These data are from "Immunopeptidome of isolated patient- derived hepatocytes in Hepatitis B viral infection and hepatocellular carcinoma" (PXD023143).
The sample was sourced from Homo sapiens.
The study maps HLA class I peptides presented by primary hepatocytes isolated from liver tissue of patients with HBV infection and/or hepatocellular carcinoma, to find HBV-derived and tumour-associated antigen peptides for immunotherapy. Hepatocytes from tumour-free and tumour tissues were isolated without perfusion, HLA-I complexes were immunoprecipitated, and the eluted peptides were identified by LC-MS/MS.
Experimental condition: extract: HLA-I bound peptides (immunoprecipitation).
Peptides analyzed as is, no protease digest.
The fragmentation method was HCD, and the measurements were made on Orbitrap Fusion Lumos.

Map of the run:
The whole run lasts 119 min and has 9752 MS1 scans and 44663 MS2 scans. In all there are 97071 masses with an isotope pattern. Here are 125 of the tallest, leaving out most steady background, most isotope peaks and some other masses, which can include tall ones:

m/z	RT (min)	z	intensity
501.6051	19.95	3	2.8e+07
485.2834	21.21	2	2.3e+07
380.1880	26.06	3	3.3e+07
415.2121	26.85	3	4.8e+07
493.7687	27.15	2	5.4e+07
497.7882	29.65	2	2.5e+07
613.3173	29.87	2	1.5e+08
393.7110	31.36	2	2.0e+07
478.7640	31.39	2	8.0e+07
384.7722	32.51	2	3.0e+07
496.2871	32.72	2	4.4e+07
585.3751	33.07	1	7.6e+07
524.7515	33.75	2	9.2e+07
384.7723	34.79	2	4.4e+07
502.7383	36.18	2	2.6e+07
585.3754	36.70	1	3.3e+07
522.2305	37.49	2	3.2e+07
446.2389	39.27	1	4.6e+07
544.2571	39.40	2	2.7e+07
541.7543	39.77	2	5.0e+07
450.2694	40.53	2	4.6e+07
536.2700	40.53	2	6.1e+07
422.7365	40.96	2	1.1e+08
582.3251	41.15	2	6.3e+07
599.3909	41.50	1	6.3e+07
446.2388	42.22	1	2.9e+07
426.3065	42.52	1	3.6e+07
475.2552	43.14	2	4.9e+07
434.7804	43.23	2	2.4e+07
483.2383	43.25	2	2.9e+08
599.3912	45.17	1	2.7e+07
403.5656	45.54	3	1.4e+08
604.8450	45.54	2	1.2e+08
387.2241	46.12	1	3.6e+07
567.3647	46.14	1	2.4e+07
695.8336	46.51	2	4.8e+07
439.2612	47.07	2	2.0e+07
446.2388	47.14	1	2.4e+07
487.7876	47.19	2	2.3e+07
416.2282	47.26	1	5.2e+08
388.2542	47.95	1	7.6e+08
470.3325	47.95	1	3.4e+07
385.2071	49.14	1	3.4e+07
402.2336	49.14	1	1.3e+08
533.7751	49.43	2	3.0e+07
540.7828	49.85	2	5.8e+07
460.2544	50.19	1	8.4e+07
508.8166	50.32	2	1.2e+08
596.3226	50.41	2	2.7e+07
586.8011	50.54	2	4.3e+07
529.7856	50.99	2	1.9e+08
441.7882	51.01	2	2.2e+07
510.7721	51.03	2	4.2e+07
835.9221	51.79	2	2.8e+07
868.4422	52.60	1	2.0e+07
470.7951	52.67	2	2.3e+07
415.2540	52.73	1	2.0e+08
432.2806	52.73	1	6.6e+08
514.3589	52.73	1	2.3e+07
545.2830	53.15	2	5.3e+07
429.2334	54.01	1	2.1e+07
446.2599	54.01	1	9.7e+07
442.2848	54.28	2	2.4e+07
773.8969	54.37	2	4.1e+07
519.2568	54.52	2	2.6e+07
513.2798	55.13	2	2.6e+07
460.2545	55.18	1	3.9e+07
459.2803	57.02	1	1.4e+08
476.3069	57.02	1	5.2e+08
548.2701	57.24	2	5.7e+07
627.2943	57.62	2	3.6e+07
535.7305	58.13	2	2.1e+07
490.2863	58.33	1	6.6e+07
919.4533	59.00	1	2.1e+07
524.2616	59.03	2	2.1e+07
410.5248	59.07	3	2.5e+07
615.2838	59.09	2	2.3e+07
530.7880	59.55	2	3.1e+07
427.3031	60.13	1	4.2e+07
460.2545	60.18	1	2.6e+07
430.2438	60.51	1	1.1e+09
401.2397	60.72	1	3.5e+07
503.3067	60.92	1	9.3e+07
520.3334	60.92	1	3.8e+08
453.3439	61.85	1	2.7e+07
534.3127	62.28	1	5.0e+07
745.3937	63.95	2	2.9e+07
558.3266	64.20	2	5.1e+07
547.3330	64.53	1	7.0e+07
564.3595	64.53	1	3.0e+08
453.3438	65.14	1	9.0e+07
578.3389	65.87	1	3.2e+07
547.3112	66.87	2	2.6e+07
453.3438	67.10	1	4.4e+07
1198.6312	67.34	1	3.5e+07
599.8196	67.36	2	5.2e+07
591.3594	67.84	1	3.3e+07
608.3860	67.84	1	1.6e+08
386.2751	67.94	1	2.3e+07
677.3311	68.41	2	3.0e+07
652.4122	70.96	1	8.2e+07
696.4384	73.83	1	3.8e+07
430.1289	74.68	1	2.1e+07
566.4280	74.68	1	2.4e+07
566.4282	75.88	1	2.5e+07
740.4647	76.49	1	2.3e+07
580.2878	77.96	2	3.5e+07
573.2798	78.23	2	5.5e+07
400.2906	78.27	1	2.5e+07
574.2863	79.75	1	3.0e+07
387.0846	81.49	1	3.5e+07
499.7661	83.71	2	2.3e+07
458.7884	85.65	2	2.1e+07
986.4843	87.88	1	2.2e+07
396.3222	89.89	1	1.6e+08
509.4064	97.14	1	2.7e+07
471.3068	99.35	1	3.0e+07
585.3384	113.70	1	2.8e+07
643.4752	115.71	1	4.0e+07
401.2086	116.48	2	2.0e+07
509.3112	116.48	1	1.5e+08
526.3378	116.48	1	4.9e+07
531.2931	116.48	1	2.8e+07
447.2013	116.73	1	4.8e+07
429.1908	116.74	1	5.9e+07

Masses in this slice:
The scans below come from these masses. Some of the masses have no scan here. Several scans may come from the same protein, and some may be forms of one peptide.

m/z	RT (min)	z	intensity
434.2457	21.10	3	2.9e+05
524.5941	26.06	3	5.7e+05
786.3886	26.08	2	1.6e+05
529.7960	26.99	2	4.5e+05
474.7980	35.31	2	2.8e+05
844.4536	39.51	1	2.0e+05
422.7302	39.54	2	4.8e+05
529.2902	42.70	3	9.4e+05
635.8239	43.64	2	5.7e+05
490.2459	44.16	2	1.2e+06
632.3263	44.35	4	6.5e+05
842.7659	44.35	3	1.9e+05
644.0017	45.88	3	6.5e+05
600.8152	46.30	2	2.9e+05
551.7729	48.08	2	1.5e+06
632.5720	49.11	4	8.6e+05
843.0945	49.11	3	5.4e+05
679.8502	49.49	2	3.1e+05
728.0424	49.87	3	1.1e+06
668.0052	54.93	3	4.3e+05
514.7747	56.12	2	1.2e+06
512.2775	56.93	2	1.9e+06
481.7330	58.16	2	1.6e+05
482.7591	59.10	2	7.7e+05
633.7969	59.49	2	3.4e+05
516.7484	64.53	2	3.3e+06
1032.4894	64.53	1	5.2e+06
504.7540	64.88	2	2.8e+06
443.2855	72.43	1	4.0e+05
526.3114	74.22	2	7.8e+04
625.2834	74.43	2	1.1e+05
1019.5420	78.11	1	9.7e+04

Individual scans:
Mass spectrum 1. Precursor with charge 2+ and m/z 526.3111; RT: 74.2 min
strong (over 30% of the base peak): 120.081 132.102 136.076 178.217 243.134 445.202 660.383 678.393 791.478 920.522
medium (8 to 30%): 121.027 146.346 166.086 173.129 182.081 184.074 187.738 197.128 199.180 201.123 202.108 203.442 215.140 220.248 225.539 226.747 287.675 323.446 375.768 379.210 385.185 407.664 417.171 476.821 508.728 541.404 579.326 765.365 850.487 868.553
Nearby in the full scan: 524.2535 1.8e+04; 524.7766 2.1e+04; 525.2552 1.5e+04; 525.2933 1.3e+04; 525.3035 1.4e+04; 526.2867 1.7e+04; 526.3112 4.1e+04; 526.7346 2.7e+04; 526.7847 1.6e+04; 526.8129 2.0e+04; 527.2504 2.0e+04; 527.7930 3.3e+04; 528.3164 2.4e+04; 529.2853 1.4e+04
Matches:
#1 LQHLSVLEL 0.90
Explained peaks: 243.13 (y2-H2O), 678.39 (b6), 660.38 (b6-H2O), 132.10 (y1), 791.48 (b7), 920.52 (b8), 579.33 (b5), 379.21 (b3)

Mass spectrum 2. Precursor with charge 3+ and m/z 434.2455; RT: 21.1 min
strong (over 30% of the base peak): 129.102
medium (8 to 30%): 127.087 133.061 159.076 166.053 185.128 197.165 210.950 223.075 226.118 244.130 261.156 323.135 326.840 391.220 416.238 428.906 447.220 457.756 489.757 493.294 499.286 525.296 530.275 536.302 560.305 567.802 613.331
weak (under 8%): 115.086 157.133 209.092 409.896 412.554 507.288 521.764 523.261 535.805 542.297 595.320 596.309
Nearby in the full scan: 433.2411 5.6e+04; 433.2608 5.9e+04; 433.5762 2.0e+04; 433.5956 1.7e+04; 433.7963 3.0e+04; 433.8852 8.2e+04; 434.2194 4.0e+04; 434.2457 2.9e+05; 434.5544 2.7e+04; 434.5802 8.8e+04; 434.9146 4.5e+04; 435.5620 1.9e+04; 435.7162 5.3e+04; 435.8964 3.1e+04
Matches:
#1 KIAADNKLADKN 0.99
Explained peaks: 530.28 (y10++), 447.22 (y4), 133.06 (y1), 560.31 (y5), 244.13 (y2-NH3), 499.29 (b5), 261.16 (y2), 613.33 (b6), 595.32 (b6-H2O), 521.76 (y10-NH3++), 542.30 (y5-H2O), 596.31 (b6-NH3)

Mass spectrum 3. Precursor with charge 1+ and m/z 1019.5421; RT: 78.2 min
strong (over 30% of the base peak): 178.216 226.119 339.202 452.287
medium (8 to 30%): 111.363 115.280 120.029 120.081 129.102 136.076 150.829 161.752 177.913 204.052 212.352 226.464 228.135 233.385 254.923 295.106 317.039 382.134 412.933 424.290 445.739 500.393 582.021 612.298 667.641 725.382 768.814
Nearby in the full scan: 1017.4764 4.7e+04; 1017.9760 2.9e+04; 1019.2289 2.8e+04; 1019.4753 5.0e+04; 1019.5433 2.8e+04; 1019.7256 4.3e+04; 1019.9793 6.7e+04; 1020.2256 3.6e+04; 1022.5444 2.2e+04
Matches:
#1 PQIISEGLY 0.80
Explained peaks: 226.12 (b2), 339.20 (b3), 452.29 (b4), 136.08 (Y immonium), 424.29 (a4), 725.38 (b7)

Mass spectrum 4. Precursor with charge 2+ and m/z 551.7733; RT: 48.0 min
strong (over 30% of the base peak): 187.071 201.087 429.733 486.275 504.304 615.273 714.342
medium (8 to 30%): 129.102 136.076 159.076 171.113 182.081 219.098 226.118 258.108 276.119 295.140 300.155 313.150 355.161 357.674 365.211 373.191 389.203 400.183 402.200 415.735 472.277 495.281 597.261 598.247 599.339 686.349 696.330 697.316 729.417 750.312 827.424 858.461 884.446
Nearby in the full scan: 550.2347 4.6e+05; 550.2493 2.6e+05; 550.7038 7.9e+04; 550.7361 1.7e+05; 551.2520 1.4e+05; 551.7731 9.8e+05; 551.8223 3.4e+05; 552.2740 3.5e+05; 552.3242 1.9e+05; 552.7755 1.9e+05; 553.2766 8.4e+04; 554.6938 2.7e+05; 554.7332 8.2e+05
Matches:
#1 PSQSTNVLGEA 0.99
Explained peaks: 714.34 (b7), 187.07 (internal GE), 615.27 (b6), 201.09 (y2-H2O), 159.08 (internal GE-CO), 697.32 (b7-NH3), 276.12 (y3), 300.16 (internal LGE), 313.15 (b3), 686.35 (a7), 696.33 (b7-H2O), 258.11 (y3-H2O), 389.20 (y4), 295.14 (b3-H2O), 219.10 (y2), 884.45 (b9), 827.42 (b8), 400.18 (b4), 597.26 (b6-H2O), 171.11 (internal LG), 402.20 (internal STNV), 598.25 (b6-NH3)

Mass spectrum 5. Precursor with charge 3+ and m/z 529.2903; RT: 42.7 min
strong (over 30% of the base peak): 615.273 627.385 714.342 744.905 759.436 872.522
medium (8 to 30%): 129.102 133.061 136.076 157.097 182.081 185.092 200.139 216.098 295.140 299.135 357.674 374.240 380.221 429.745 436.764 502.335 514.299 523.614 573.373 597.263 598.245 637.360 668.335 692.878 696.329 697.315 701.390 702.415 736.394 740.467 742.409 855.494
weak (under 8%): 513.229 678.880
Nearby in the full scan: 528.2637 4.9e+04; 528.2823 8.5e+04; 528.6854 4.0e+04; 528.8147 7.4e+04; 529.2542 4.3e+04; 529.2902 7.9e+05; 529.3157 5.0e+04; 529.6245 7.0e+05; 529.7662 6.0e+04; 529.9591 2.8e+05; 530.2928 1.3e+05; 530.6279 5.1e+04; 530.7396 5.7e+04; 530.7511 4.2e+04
Against scan 4, this peptide measures about 483.32 Da heavier. Shared peaks include that scan's b6 and b7. Shifted by that mass: that scan's y2 to 702.42 (y6 here), y3 to 759.44 (y7 here), y4 to 872.52 (y8 here).
Matches:
#1 PSQSTNVLGEAKKLN 0.99
Explained peaks: 759.44 (y7), 615.27 (b6), 714.34 (b7), 744.91 (y14++), 872.52 (y8), 637.36 (y12++), 380.22 (y7++), 374.24 (y3), 573.37 (y5), 692.88 (y13-NH3++), 157.10 (a2), 742.41 (y7-NH3), 185.09 (b2), 523.61 (precursor-NH3+++), 701.39 (y13++), 697.32 (b7-NH3), 436.76 (y8++), 736.39 (y14-NH3++), 598.25 (b6-NH3), 216.10 (internal SQ), 597.26 (b6-H2O), 702.42 (y6), 133.06 (y1), 696.33 (b7-H2O), 502.34 (y4), 200.14 (internal AK), 295.14 (b3-H2O), 855.49 (y8-NH3)

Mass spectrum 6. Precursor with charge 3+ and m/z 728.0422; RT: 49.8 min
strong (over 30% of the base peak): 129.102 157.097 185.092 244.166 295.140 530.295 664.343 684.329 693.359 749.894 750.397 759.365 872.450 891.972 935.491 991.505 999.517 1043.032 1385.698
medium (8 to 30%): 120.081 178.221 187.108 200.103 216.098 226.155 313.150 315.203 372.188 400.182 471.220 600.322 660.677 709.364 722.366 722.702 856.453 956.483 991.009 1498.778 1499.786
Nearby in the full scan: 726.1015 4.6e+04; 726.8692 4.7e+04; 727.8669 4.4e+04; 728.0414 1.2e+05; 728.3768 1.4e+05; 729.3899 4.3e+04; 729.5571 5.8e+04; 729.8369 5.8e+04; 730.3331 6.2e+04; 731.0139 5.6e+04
Matches:
#1 PSQSANVLGEAQKLNDSQAPK 0.99
Explained peaks: 1043.03 (y20++), 244.17 (y2), 935.49 (y18++), 872.45 (y8), 129.10 (y1-H2O), 750.40 (y14++ isotope), 1385.70 (y13), 693.36 (y13++), 759.37 (y7), 157.10 (a2), 749.89 (y14++), 295.14 (b3-H2O), 530.30 (y5), 185.09 (b2), 999.52 (y19++), 891.97 (y17++), 991.51 (y19-NH3++ isotope), 684.33 (b7), 315.20 (y3), 722.70 (precursor-NH3+++ isotope), 856.45 (y16++), 226.16 (y2-H2O), 372.19 (a4), 313.15 (b3), 1499.79 (y14 isotope), 216.10 (internal SQ), 991.01 (y19-NH3++), 600.32 (y11++), 471.22 (b5), 1498.78 (y14), 722.37 (precursor-NH3+++), 200.10 (internal AQ), 400.18 (b4)

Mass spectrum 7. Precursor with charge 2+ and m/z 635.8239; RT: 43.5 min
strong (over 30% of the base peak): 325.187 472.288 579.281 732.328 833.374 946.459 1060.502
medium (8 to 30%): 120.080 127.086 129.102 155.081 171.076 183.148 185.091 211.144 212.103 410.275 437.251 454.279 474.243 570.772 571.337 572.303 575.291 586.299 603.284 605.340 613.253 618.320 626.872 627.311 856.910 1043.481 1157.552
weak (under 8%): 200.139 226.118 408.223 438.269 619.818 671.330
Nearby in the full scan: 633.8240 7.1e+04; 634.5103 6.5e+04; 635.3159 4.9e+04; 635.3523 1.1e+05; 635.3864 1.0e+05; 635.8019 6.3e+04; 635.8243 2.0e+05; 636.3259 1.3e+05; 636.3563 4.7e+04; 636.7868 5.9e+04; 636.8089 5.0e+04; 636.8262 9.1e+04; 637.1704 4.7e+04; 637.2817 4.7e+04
Matches:
#1 LPNLTEEQRNG 0.99
Explained peaks: 833.37 (y7), 579.28 (y10++), 1060.50 (y9), 946.46 (y8), 325.19 (b3), 732.33 (y6), 212.10 (internal PN), 570.77 (y10-NH3++), 603.28 (y5), 474.24 (y4), 1157.55 (y10), 183.15 (a2), 627.31 (precursor-NH3++), 211.14 (b2), 410.28 (a4), 1043.48 (y9-NH3), 438.27 (b4)

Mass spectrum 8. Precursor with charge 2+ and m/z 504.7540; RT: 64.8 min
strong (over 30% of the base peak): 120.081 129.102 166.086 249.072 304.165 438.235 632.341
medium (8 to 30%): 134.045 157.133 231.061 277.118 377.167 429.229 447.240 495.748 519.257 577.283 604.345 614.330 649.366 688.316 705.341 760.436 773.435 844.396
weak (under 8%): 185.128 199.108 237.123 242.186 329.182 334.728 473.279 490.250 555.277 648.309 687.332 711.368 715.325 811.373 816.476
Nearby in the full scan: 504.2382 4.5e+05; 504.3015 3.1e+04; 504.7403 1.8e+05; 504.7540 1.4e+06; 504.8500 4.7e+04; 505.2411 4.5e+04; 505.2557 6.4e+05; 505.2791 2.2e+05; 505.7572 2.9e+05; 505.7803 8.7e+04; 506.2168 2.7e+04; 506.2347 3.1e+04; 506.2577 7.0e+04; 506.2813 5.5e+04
Matches:
#1 KLSDDIGNF 0.90
Explained peaks: 166.09 (y1), 120.08 (F immonium), 495.75 (precursor-H2O++), 242.19 (b2), 711.37 (b7-H2O)

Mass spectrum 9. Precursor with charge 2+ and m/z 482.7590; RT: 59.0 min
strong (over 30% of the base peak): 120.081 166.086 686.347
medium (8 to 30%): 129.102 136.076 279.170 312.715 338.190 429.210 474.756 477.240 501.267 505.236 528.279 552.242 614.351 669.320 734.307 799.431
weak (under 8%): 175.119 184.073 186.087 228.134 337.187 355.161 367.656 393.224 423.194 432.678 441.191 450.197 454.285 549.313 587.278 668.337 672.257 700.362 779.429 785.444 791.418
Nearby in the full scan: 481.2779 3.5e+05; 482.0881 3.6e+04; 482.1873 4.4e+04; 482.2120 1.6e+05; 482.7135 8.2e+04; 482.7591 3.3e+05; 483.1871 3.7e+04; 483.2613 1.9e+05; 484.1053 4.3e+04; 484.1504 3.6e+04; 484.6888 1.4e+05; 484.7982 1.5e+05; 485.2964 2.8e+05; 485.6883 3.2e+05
Matches:
#1 GQKDVSALF 0.99
Explained peaks: 166.09 (y1), 120.08 (F immonium), 686.35 (b7), 279.17 (y2), 799.43 (b8), 528.28 (b5), 429.21 (b4), 669.32 (b7-NH3), 668.34 (b7-H2O), 186.09 (b2), 779.43 (y7)

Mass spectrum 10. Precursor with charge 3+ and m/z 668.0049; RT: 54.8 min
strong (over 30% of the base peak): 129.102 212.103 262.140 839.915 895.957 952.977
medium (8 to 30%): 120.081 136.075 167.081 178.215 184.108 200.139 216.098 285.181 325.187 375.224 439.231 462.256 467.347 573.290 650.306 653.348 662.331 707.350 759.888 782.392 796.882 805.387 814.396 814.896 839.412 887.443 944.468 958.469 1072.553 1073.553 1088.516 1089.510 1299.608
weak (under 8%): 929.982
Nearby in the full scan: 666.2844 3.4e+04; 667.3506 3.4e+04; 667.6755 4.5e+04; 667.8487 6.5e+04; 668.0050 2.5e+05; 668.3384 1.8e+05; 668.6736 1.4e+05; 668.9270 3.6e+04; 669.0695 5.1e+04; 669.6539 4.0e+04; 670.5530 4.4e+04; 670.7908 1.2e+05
Matches:
#1 PNLNEEQRNGFIQSLKD 0.99
Explained peaks: 212.10 (b2), 952.98 (y16++), 262.14 (y2), 895.96 (y15++), 839.92 (y14++ isotope), 839.41 (y14++), 662.33 (precursor-NH3+++), 120.08 (F immonium), 782.39 (y13++), 814.90 (b14++ isotope), 650.31 (b11++), 944.47 (y16-NH3++), 325.19 (b3), 462.26 (y4), 805.39 (b14-H2O++), 887.44 (y15-NH3++), 814.40 (b14++), 653.35 (y11++), 184.11 (a2), 216.10 (internal QS), 573.29 (y5-NH3), 1299.61 (b11), 375.22 (y3), 439.23 (b4)

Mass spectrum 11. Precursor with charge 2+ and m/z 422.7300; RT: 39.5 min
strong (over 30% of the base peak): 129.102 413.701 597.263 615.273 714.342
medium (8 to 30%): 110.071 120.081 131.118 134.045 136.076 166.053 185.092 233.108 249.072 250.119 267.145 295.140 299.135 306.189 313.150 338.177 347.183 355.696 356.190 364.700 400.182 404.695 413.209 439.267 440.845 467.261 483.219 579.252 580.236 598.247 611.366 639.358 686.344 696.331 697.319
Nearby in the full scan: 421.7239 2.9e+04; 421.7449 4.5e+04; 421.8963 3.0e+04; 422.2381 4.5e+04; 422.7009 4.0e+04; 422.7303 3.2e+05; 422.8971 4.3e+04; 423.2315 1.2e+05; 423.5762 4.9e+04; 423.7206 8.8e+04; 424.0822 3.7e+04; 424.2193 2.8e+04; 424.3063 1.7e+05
Relative to scan 4, this peptide measures about 258.09 Da lighter. Recurring here: that scan's b3, b4, b6 and b7. Shifted by that mass: that scan's y4 to 131.12 (y1 here).
Matches:
#1 PSQSTNVL-[Amidated] 0.95
Explained peaks: 615.27 (b6), 714.34 (b7), 597.26 (b6-H2O), 598.25 (b6-NH3), 313.15 (b3), 686.34 (a7), 400.18 (b4), 483.22 (b5-H2O), 131.12 (y1), 697.32 (b7-NH3), 295.14 (b3-H2O), 696.33 (b7-H2O), 185.09 (b2)

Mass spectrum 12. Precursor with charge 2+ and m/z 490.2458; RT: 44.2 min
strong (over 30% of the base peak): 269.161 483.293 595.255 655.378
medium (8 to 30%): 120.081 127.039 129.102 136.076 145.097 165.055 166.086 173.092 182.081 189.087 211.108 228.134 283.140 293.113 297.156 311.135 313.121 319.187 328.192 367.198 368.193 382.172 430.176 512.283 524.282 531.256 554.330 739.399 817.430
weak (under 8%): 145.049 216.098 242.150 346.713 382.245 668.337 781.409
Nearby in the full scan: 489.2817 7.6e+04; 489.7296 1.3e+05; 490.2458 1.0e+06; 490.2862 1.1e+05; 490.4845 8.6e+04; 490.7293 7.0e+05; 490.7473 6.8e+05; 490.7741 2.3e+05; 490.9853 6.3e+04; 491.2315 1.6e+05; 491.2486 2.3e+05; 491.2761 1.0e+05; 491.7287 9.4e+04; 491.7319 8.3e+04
Matches:
#1 QQAALASQY 0.90
Explained peaks: 182.08 (y1), 136.08 (Y immonium), 512.28 (b5), 382.17 (b4-NH3), 293.11 (y2-NH3), 311.14 (b3-NH3)

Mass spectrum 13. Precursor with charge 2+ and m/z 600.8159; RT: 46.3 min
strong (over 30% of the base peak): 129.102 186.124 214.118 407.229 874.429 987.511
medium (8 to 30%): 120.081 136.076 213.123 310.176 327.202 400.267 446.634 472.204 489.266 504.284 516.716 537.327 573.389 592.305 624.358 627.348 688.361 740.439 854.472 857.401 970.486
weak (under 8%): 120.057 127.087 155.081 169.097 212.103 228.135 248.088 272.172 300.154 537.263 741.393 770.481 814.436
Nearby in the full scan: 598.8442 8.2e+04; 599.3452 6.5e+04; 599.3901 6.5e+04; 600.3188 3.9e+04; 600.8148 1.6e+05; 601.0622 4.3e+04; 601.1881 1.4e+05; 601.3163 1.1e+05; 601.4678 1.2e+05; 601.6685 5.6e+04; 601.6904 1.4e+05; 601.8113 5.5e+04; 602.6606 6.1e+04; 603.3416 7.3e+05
Matches:
#1 NVLGEAQKLND 0.95
Explained peaks: 186.12 (a2), 214.12 (b2), 874.43 (y8), 987.51 (y9), 327.20 (b3), 310.18 (b3-NH3), 489.27 (y4), 857.40 (y8-NH3), 970.49 (y9-NH3), 688.36 (y6), 592.31 (precursor-NH3++), 248.09 (y2), 300.15 (internal LGE), 228.14 (internal LN)

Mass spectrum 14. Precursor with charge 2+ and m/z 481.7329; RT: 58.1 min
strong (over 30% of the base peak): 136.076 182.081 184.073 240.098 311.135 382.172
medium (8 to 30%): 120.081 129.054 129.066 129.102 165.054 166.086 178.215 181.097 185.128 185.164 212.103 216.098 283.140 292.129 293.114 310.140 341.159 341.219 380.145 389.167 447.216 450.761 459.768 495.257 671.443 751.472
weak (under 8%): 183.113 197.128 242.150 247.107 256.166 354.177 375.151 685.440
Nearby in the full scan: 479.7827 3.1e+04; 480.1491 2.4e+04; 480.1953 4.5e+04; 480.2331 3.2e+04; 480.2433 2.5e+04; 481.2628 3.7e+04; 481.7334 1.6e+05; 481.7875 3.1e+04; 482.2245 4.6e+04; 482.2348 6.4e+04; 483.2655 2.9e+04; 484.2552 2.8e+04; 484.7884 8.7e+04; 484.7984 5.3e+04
Matches:
#1 [Gln->pyro-Glu]-QQAALASQY 0.99
Explained peaks: 311.14 (b3), 382.17 (b4), 136.08 (Y immonium), 182.08 (y1), 240.10 (b2), 495.26 (b5), 293.11 (y2-NH3), 292.13 (y2-H2O), 216.10 (internal SQ), 212.10 (a2), 380.15 (y3-NH3), 283.14 (a3), 185.13 (internal AL), 310.14 (y2), 256.17 (internal AAL), 354.18 (a4)

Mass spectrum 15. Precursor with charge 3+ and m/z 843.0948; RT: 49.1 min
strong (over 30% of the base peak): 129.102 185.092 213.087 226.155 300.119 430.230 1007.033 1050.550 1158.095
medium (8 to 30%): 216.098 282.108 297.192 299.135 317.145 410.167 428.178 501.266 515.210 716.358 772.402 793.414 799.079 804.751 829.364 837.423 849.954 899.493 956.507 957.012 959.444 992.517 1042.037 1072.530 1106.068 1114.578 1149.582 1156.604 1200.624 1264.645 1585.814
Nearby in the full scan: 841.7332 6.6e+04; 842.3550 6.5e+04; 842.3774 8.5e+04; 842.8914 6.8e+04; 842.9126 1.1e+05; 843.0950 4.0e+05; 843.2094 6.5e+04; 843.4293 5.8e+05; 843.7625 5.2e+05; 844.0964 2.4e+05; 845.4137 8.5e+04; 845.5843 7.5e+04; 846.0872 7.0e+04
Matches:
#1 DPSQSTNVLGEAKKLNESQAPKAD 0.99
Explained peaks: 1050.55 (y20++), 430.23 (y4), 226.16 (internal PK), 185.09 (a2), 1158.10 (y22++), 1007.03 (y19++), 300.12 (b3), 213.09 (b2), 793.41 (y15++), 849.95 (y16++), 804.75 (y23+++), 957.01 (y18++ isotope), 1114.58 (y21++), 959.44 (y9), 1106.07 (y21-NH3++), 428.18 (b4), 410.17 (b4-H2O), 282.11 (b3-H2O), 1072.53 (y10), 501.27 (y5), 899.49 (y17++), 1042.04 (y20-NH3++), 772.40 (y22+++), 1585.81 (y15), 216.10 (internal SQ), 829.36 (b8), 837.42 (precursor-NH3+++), 1200.62 (y11), 956.51 (y18++), 1149.58 (y22-NH3++), 515.21 (b5), 716.36 (y7), 317.15 (internal QST), 299.14 (internal QST-H2O), 297.19 (internal APK)

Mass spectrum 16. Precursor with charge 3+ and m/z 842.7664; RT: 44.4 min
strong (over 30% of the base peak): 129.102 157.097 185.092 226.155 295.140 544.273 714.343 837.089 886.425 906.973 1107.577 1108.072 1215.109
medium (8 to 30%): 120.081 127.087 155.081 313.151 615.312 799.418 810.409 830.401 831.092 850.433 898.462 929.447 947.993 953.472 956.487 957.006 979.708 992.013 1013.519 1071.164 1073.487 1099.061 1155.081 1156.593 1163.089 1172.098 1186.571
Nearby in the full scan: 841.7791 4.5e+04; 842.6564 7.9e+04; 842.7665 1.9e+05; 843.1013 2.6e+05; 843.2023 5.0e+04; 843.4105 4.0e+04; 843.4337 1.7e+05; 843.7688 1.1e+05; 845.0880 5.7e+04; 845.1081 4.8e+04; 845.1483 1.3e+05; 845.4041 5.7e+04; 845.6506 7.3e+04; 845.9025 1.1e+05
Relative to scan 5, this peptide measures about 940.43 Da heavier. Shared peaks include scan 5's b2 and b7. Moved by the same mass, divided by the ion's charge: that scan's y1 to 1073.49 (y10 here), y7++ to 850.43 (y16++ here), y8++ to 906.97 (y17++ here), y12++ to 1107.58 (y21++ here), y14++ to 1215.11 (y23++ here).
Matches:
#1 PSQSTNVLGEAKKLNESQAPKADN 0.90
Explained peaks: 544.27 (y5), 837.09 (precursor-NH3+++), 1108.07 (y21++ isotope), 226.16 (internal PK), 295.14 (b3-H2O), 906.97 (y17++), 1215.11 (y23++), 157.10 (a2), 1107.58 (y21++), 185.09 (b2), 714.34 (b7), 850.43 (y16++), 1186.57 (y11), 615.31 (y6), 1163.09 (y22-NH3++), 1073.49 (y10), 992.01 (b19++), 1099.06 (y21-NH3++), 830.40 (y8), 956.49 (b18++), 313.15 (b3), 810.41 (b8-NH3), 898.46 (y17-NH3++)

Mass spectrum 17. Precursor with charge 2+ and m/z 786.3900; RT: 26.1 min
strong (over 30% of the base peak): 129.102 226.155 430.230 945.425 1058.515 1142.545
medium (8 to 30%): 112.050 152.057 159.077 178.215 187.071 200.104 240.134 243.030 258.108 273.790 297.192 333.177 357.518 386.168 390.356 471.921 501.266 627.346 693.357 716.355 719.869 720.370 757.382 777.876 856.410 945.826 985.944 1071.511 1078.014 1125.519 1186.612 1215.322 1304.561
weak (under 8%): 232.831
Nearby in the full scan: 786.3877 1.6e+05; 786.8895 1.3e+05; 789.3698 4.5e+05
Matches:
#1 GEAQKLNDSQAPKAD 0.99
Explained peaks: 430.23 (y4), 226.16 (internal PK), 1142.55 (b11), 945.43 (y9), 1058.52 (y10), 333.18 (y3), 187.07 (b2), 777.88 (precursor-NH3++), 693.36 (y13++), 1125.52 (b11-NH3), 258.11 (b3), 720.37 (b14++ isotope), 627.35 (b6), 297.19 (internal APK), 1186.61 (y11), 200.10 (internal AQ), 719.87 (b14++), 856.41 (b8), 716.36 (y7), 386.17 (b4), 159.08 (a2), 1071.51 (b10), 501.27 (y5)

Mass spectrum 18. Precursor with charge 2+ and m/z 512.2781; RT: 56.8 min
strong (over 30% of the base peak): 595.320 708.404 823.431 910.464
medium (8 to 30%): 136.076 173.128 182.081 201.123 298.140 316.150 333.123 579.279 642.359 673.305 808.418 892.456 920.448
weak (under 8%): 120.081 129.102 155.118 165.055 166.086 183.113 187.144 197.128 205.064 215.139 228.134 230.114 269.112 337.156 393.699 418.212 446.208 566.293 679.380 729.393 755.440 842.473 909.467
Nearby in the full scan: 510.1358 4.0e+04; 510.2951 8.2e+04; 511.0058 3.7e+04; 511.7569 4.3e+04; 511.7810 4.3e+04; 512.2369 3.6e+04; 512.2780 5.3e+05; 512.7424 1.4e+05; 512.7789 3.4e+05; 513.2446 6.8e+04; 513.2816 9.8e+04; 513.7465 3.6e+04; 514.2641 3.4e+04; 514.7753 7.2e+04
Matches:
#1 LSDLGRLSY 0.99
Explained peaks: 910.46 (y8), 823.43 (y7), 595.32 (y5), 708.40 (y6), 173.13 (a2), 201.12 (b2), 316.15 (b3), 182.08 (y1), 298.14 (b3-H2O), 892.46 (y8-H2O), 136.08 (Y immonium), 642.36 (b6), 842.47 (b8), 269.11 (y2), 183.11 (b2-H2O), 755.44 (b7)

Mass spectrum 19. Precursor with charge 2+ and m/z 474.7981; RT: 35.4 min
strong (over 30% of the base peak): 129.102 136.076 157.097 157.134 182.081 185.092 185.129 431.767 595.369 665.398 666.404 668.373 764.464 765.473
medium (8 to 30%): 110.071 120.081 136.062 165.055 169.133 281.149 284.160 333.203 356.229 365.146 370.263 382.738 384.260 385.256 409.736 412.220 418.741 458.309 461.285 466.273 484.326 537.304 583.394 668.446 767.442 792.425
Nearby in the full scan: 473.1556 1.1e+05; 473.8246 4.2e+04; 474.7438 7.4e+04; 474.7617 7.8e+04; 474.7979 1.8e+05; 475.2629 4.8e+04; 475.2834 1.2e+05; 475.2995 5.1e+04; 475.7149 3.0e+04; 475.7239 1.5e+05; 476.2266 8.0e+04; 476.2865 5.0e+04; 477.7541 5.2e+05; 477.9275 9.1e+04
Matches:
#1 ALVKAGKVY 0.99
Explained peaks: 182.08 (y1), 136.08 (Y immonium), 157.13 (a2), 764.46 (y7), 185.13 (b2), 665.40 (y6), 668.45 (b7), 384.26 (b8++), 537.30 (y5), 356.23 (internal VKAG), 382.74 (y7++), 281.15 (y2), 333.20 (y6++), 385.26 (internal KAGK)

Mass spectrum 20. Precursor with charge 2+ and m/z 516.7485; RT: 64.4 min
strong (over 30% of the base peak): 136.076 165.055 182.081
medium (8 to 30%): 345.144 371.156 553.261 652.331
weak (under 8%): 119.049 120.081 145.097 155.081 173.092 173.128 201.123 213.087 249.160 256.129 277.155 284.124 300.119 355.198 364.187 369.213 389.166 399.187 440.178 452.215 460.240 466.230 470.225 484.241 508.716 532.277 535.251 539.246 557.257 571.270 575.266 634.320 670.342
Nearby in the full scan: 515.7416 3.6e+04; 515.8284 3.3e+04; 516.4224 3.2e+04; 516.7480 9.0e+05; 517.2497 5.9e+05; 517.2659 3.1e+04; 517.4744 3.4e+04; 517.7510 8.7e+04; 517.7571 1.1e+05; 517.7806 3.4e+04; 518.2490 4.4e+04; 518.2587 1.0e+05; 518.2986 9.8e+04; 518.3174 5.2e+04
Matches:
#1 ATESVSLYY 0.99
Explained peaks: 136.08 (Y immonium), 182.08 (y1), 345.14 (y2), 371.16 (b4-H2O), 173.09 (b2), 557.26 (b6-H2O), 670.34 (b7-H2O), 284.12 (b3-H2O), 173.13 (internal SL-CO), 201.12 (internal SL), 145.10 (a2), 470.23 (b5-H2O), 364.19 (internal SLY), 575.27 (b6), 389.17 (b4), 249.16 (internal LY-CO), 277.16 (internal LY), 155.08 (b2-H2O)

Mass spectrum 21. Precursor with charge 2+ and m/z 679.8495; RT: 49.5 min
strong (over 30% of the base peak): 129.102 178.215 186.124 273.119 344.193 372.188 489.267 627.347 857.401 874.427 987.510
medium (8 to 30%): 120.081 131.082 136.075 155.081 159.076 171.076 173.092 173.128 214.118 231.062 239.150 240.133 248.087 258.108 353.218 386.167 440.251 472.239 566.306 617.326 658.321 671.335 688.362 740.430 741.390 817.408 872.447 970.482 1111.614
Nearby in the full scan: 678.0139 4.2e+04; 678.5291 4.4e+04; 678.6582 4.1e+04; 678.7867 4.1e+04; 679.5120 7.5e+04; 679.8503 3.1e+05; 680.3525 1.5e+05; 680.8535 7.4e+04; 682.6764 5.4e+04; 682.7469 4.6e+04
Relative to scan 13, this peptide measures about 158.07 Da heavier. The peaks in common include scan 13's y2, y4, y6, y8 and y9. Moved by the same mass: that scan's b2 to 372.19 (b4 here).
Matches:
#1 SANVLGEAQKLND 0.99
Explained peaks: 273.12 (b3), 874.43 (y8), 987.51 (y9), 372.19 (b4), 344.19 (a4), 489.27 (y4), 857.40 (y8-NH3), 186.12 (internal NV-CO), 970.48 (y9-NH3), 248.09 (y2), 159.08 (b2), 688.36 (y6), 671.34 (b7), 386.17 (internal GEAQ), 1111.61 (b11), 817.41 (y7), 131.08 (a2), 214.12 (internal NV), 617.33 (y5), 231.06 (y2-NH3), 258.11 (internal GEA), 472.24 (y4-NH3)

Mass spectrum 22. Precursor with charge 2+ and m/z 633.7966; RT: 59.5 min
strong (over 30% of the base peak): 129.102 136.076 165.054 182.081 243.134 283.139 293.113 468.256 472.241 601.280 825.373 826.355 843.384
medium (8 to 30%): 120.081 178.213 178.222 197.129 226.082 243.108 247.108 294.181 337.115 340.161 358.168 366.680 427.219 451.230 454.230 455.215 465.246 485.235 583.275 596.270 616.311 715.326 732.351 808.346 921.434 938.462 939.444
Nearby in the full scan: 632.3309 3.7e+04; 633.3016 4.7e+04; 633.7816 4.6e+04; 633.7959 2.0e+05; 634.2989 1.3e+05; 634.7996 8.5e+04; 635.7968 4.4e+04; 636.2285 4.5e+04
Matches:
#1 QTELENQLEY 0.99
Explained peaks: 293.11 (y2-H2O), 182.08 (y1), 136.08 (Y immonium), 826.36 (b7-NH3), 825.37 (b7-H2O), 843.38 (b7), 243.13 (internal EL), 601.28 (b5), 472.24 (b4), 455.22 (b4-NH3), 715.33 (b6), 939.44 (b8-NH3), 485.24 (internal LENQ), 583.28 (b5-H2O), 454.23 (b4-H2O), 243.11 (internal NQ), 938.46 (b8-H2O)

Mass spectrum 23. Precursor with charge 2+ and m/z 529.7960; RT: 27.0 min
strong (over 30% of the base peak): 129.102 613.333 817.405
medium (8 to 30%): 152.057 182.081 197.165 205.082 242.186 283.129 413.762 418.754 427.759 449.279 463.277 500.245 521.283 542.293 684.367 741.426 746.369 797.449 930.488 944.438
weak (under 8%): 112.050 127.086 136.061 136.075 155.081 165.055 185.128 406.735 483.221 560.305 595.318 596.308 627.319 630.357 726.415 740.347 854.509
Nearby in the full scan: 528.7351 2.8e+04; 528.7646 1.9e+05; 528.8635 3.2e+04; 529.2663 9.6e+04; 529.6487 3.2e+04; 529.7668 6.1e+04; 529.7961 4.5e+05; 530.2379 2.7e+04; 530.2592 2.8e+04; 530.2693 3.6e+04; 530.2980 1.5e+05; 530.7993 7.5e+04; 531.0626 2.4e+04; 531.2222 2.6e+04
Matches:
#1 KIAADNKLAD 0.99
Explained peaks: 817.41 (y8), 613.33 (b6), 930.49 (y9), 463.28 (b9++), 741.43 (b7), 427.76 (b8++), 521.28 (precursor-NH3++), 205.08 (y2), 746.37 (y7), 242.19 (b2), 418.75 (b8-H2O++), 542.29 (y5-H2O), 185.13 (internal IA), 560.31 (y5), 595.32 (b6-H2O), 596.31 (b6-NH3), 854.51 (b8)

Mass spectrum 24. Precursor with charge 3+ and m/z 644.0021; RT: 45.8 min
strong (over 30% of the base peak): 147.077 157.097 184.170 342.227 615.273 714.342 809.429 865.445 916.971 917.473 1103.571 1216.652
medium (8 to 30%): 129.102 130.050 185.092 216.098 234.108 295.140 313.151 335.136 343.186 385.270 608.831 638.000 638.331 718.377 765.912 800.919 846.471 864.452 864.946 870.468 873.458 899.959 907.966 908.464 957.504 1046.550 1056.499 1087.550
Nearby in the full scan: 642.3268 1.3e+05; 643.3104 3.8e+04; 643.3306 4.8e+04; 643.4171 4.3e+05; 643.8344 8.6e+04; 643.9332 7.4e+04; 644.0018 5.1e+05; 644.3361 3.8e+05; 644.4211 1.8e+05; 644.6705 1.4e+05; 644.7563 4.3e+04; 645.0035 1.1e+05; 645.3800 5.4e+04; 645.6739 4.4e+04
Against scan 5, the neutral mass is about 344.14 Da heavier. The peaks in common include scan 5's b2, b6 and b7. Shifted by that mass: scan 5's y3 to 718.38 (y6 here), y4 to 846.47 (y7 here), y6 to 1046.55 (y9 here), y7 to 1103.57 (y10 here), y8 to 1216.65 (y11 here).
Matches:
#1 PSQSTNVLGEAKKLNESQ 0.99
Explained peaks: 917.47 (y17++ isotope), 1103.57 (y10), 916.97 (y17++), 809.43 (y15++), 714.34 (b7), 615.27 (b6), 865.45 (y16-NH3++ isotope), 147.08 (y1), 157.10 (a2), 1216.65 (y11), 864.95 (y16-NH3++), 185.09 (b2), 234.11 (y2), 873.46 (y16++), 638.33 (precursor-NH3+++), 908.46 (y17-NH3++), 765.91 (y14++), 216.10 (y2-H2O), 295.14 (b3-H2O), 800.92 (y15-NH3++), 718.38 (y6), 130.05 (y1-NH3), 608.83 (y11++), 1046.55 (y9), 638.00 (precursor-H2O+++), 313.15 (b3), 846.47 (y7), 907.97 (y17-H2O++), 864.45 (y16-H2O++)

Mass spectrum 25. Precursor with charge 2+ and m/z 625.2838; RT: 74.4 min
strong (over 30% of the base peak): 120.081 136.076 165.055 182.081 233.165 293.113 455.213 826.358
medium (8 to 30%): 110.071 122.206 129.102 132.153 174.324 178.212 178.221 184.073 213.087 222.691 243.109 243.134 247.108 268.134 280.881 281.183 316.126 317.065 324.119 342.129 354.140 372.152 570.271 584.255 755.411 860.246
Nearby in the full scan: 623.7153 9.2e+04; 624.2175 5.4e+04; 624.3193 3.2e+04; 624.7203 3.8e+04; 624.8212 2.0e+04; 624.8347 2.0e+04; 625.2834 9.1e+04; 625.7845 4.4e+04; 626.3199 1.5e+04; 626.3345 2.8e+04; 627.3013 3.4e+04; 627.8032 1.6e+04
Against scan 22, this peptide measures about 17.03 Da lighter. Recurring here: scan 22's y1. Shifted by that mass: scan 22's b4 to 455.21, b5 to 584.26, b7 to 826.36.
Matches:
#1 [Gln->pyro-Glu]-QTELENQLEY 0.99
Explained peaks: 182.08 (y1), 136.08 (Y immonium), 293.11 (y2-H2O), 826.36 (b7), 455.21 (b4), 342.13 (b3), 243.11 (internal NQ), 584.26 (b5), 324.12 (b3-H2O), 243.13 (internal EL), 354.14 (internal ENQ-H2O), 372.15 (internal ENQ), 213.09 (b2)

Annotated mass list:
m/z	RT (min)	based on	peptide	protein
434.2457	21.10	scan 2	KIAADNKLADKN	spa of Staphylococcus aureus, a contaminant
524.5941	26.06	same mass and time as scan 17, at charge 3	GEAQKLNDSQAPKAD	spa of Staphylococcus aureus, a contaminant
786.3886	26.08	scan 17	GEAQKLNDSQAPKAD	spa of Staphylococcus aureus, a contaminant
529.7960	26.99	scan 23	KIAADNKLAD	spa of Staphylococcus aureus, a contaminant
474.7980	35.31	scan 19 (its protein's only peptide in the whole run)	ALVKAGKVY	FEN1 (rests on one peptide)
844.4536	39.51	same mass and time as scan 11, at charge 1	PSQSTNVL-[Amidated]	spa of Staphylococcus aureus, a contaminant
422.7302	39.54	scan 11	PSQSTNVL-[Amidated]	spa of Staphylococcus aureus, a contaminant
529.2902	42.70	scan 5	PSQSTNVLGEAKKLN	spa of Staphylococcus aureus, a contaminant
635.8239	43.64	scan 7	LPNLTEEQRNG	spa of Staphylococcus aureus, a contaminant
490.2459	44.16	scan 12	QQAALASQY	PRRC2C
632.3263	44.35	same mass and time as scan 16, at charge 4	PSQSTNVLGEAKKLNESQAPKADN	spa of Staphylococcus aureus, a contaminant
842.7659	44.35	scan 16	PSQSTNVLGEAKKLNESQAPKADN	spa of Staphylococcus aureus, a contaminant
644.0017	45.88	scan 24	PSQSTNVLGEAKKLNESQ	spa of Staphylococcus aureus, a contaminant
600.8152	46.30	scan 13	NVLGEAQKLND	spa of Staphylococcus aureus, a contaminant
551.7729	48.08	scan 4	PSQSTNVLGEA	spa of Staphylococcus aureus, a contaminant
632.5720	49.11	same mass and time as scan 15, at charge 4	DPSQSTNVLGEAKKLNESQAPKAD	spa of Staphylococcus aureus, a contaminant
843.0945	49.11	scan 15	DPSQSTNVLGEAKKLNESQAPKAD	spa of Staphylococcus aureus, a contaminant
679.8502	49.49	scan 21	SANVLGEAQKLND	spa of Staphylococcus aureus, a contaminant
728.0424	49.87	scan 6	PSQSANVLGEAQKLNDSQAPK	spa of Staphylococcus aureus, a contaminant
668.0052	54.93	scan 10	PNLNEEQRNGFIQSLKD	spa of Staphylococcus aureus, a contaminant
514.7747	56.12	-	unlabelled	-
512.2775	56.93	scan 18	LSDLGRLSY	KAT6A (or a close relative)
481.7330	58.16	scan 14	[Gln->pyro-Glu]-QQAALASQY	PRRC2C
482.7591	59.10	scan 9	GQKDVSALF	KAT6A
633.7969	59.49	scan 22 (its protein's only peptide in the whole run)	QTELENQLEY	TAOK3 (rests on one peptide)
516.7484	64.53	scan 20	ATESVSLYY	TRAM1
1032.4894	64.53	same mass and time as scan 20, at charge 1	ATESVSLYY	TRAM1
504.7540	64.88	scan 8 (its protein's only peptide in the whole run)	KLSDDIGNF	SLC6A9 (rests on one peptide)
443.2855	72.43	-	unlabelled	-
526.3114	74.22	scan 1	LQHLSVLEL	NUP160
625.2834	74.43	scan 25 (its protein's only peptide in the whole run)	[Gln->pyro-Glu]-QTELENQLEY	TAOK3 (rests on one peptide)
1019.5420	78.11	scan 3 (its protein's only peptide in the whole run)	PQIISEGLY (uncertain)	TRPC3 (or a close relative), if the peptide is right (rests on one peptide)

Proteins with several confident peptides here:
- Scans 2, 4, 5, 6, 7, 10, 11, 13, 15, 16, 17, 21, 23 and 24: 14 peptides of Immunoglobulin G-binding protein A (spa, P38507, Staphylococcus aureus), a common contaminant. These scans cover residues 72-94, 115-156, 288-298 and 436-447 of its 508 residues.
- Scans 9 and 18: 2 peptides of Histone acetyltransferase KAT6A (KAT6A, Q92794). These scans cover residues 127-135 and 683-691 of its 2004 residues. 1 of the peptides could also come from a close relative.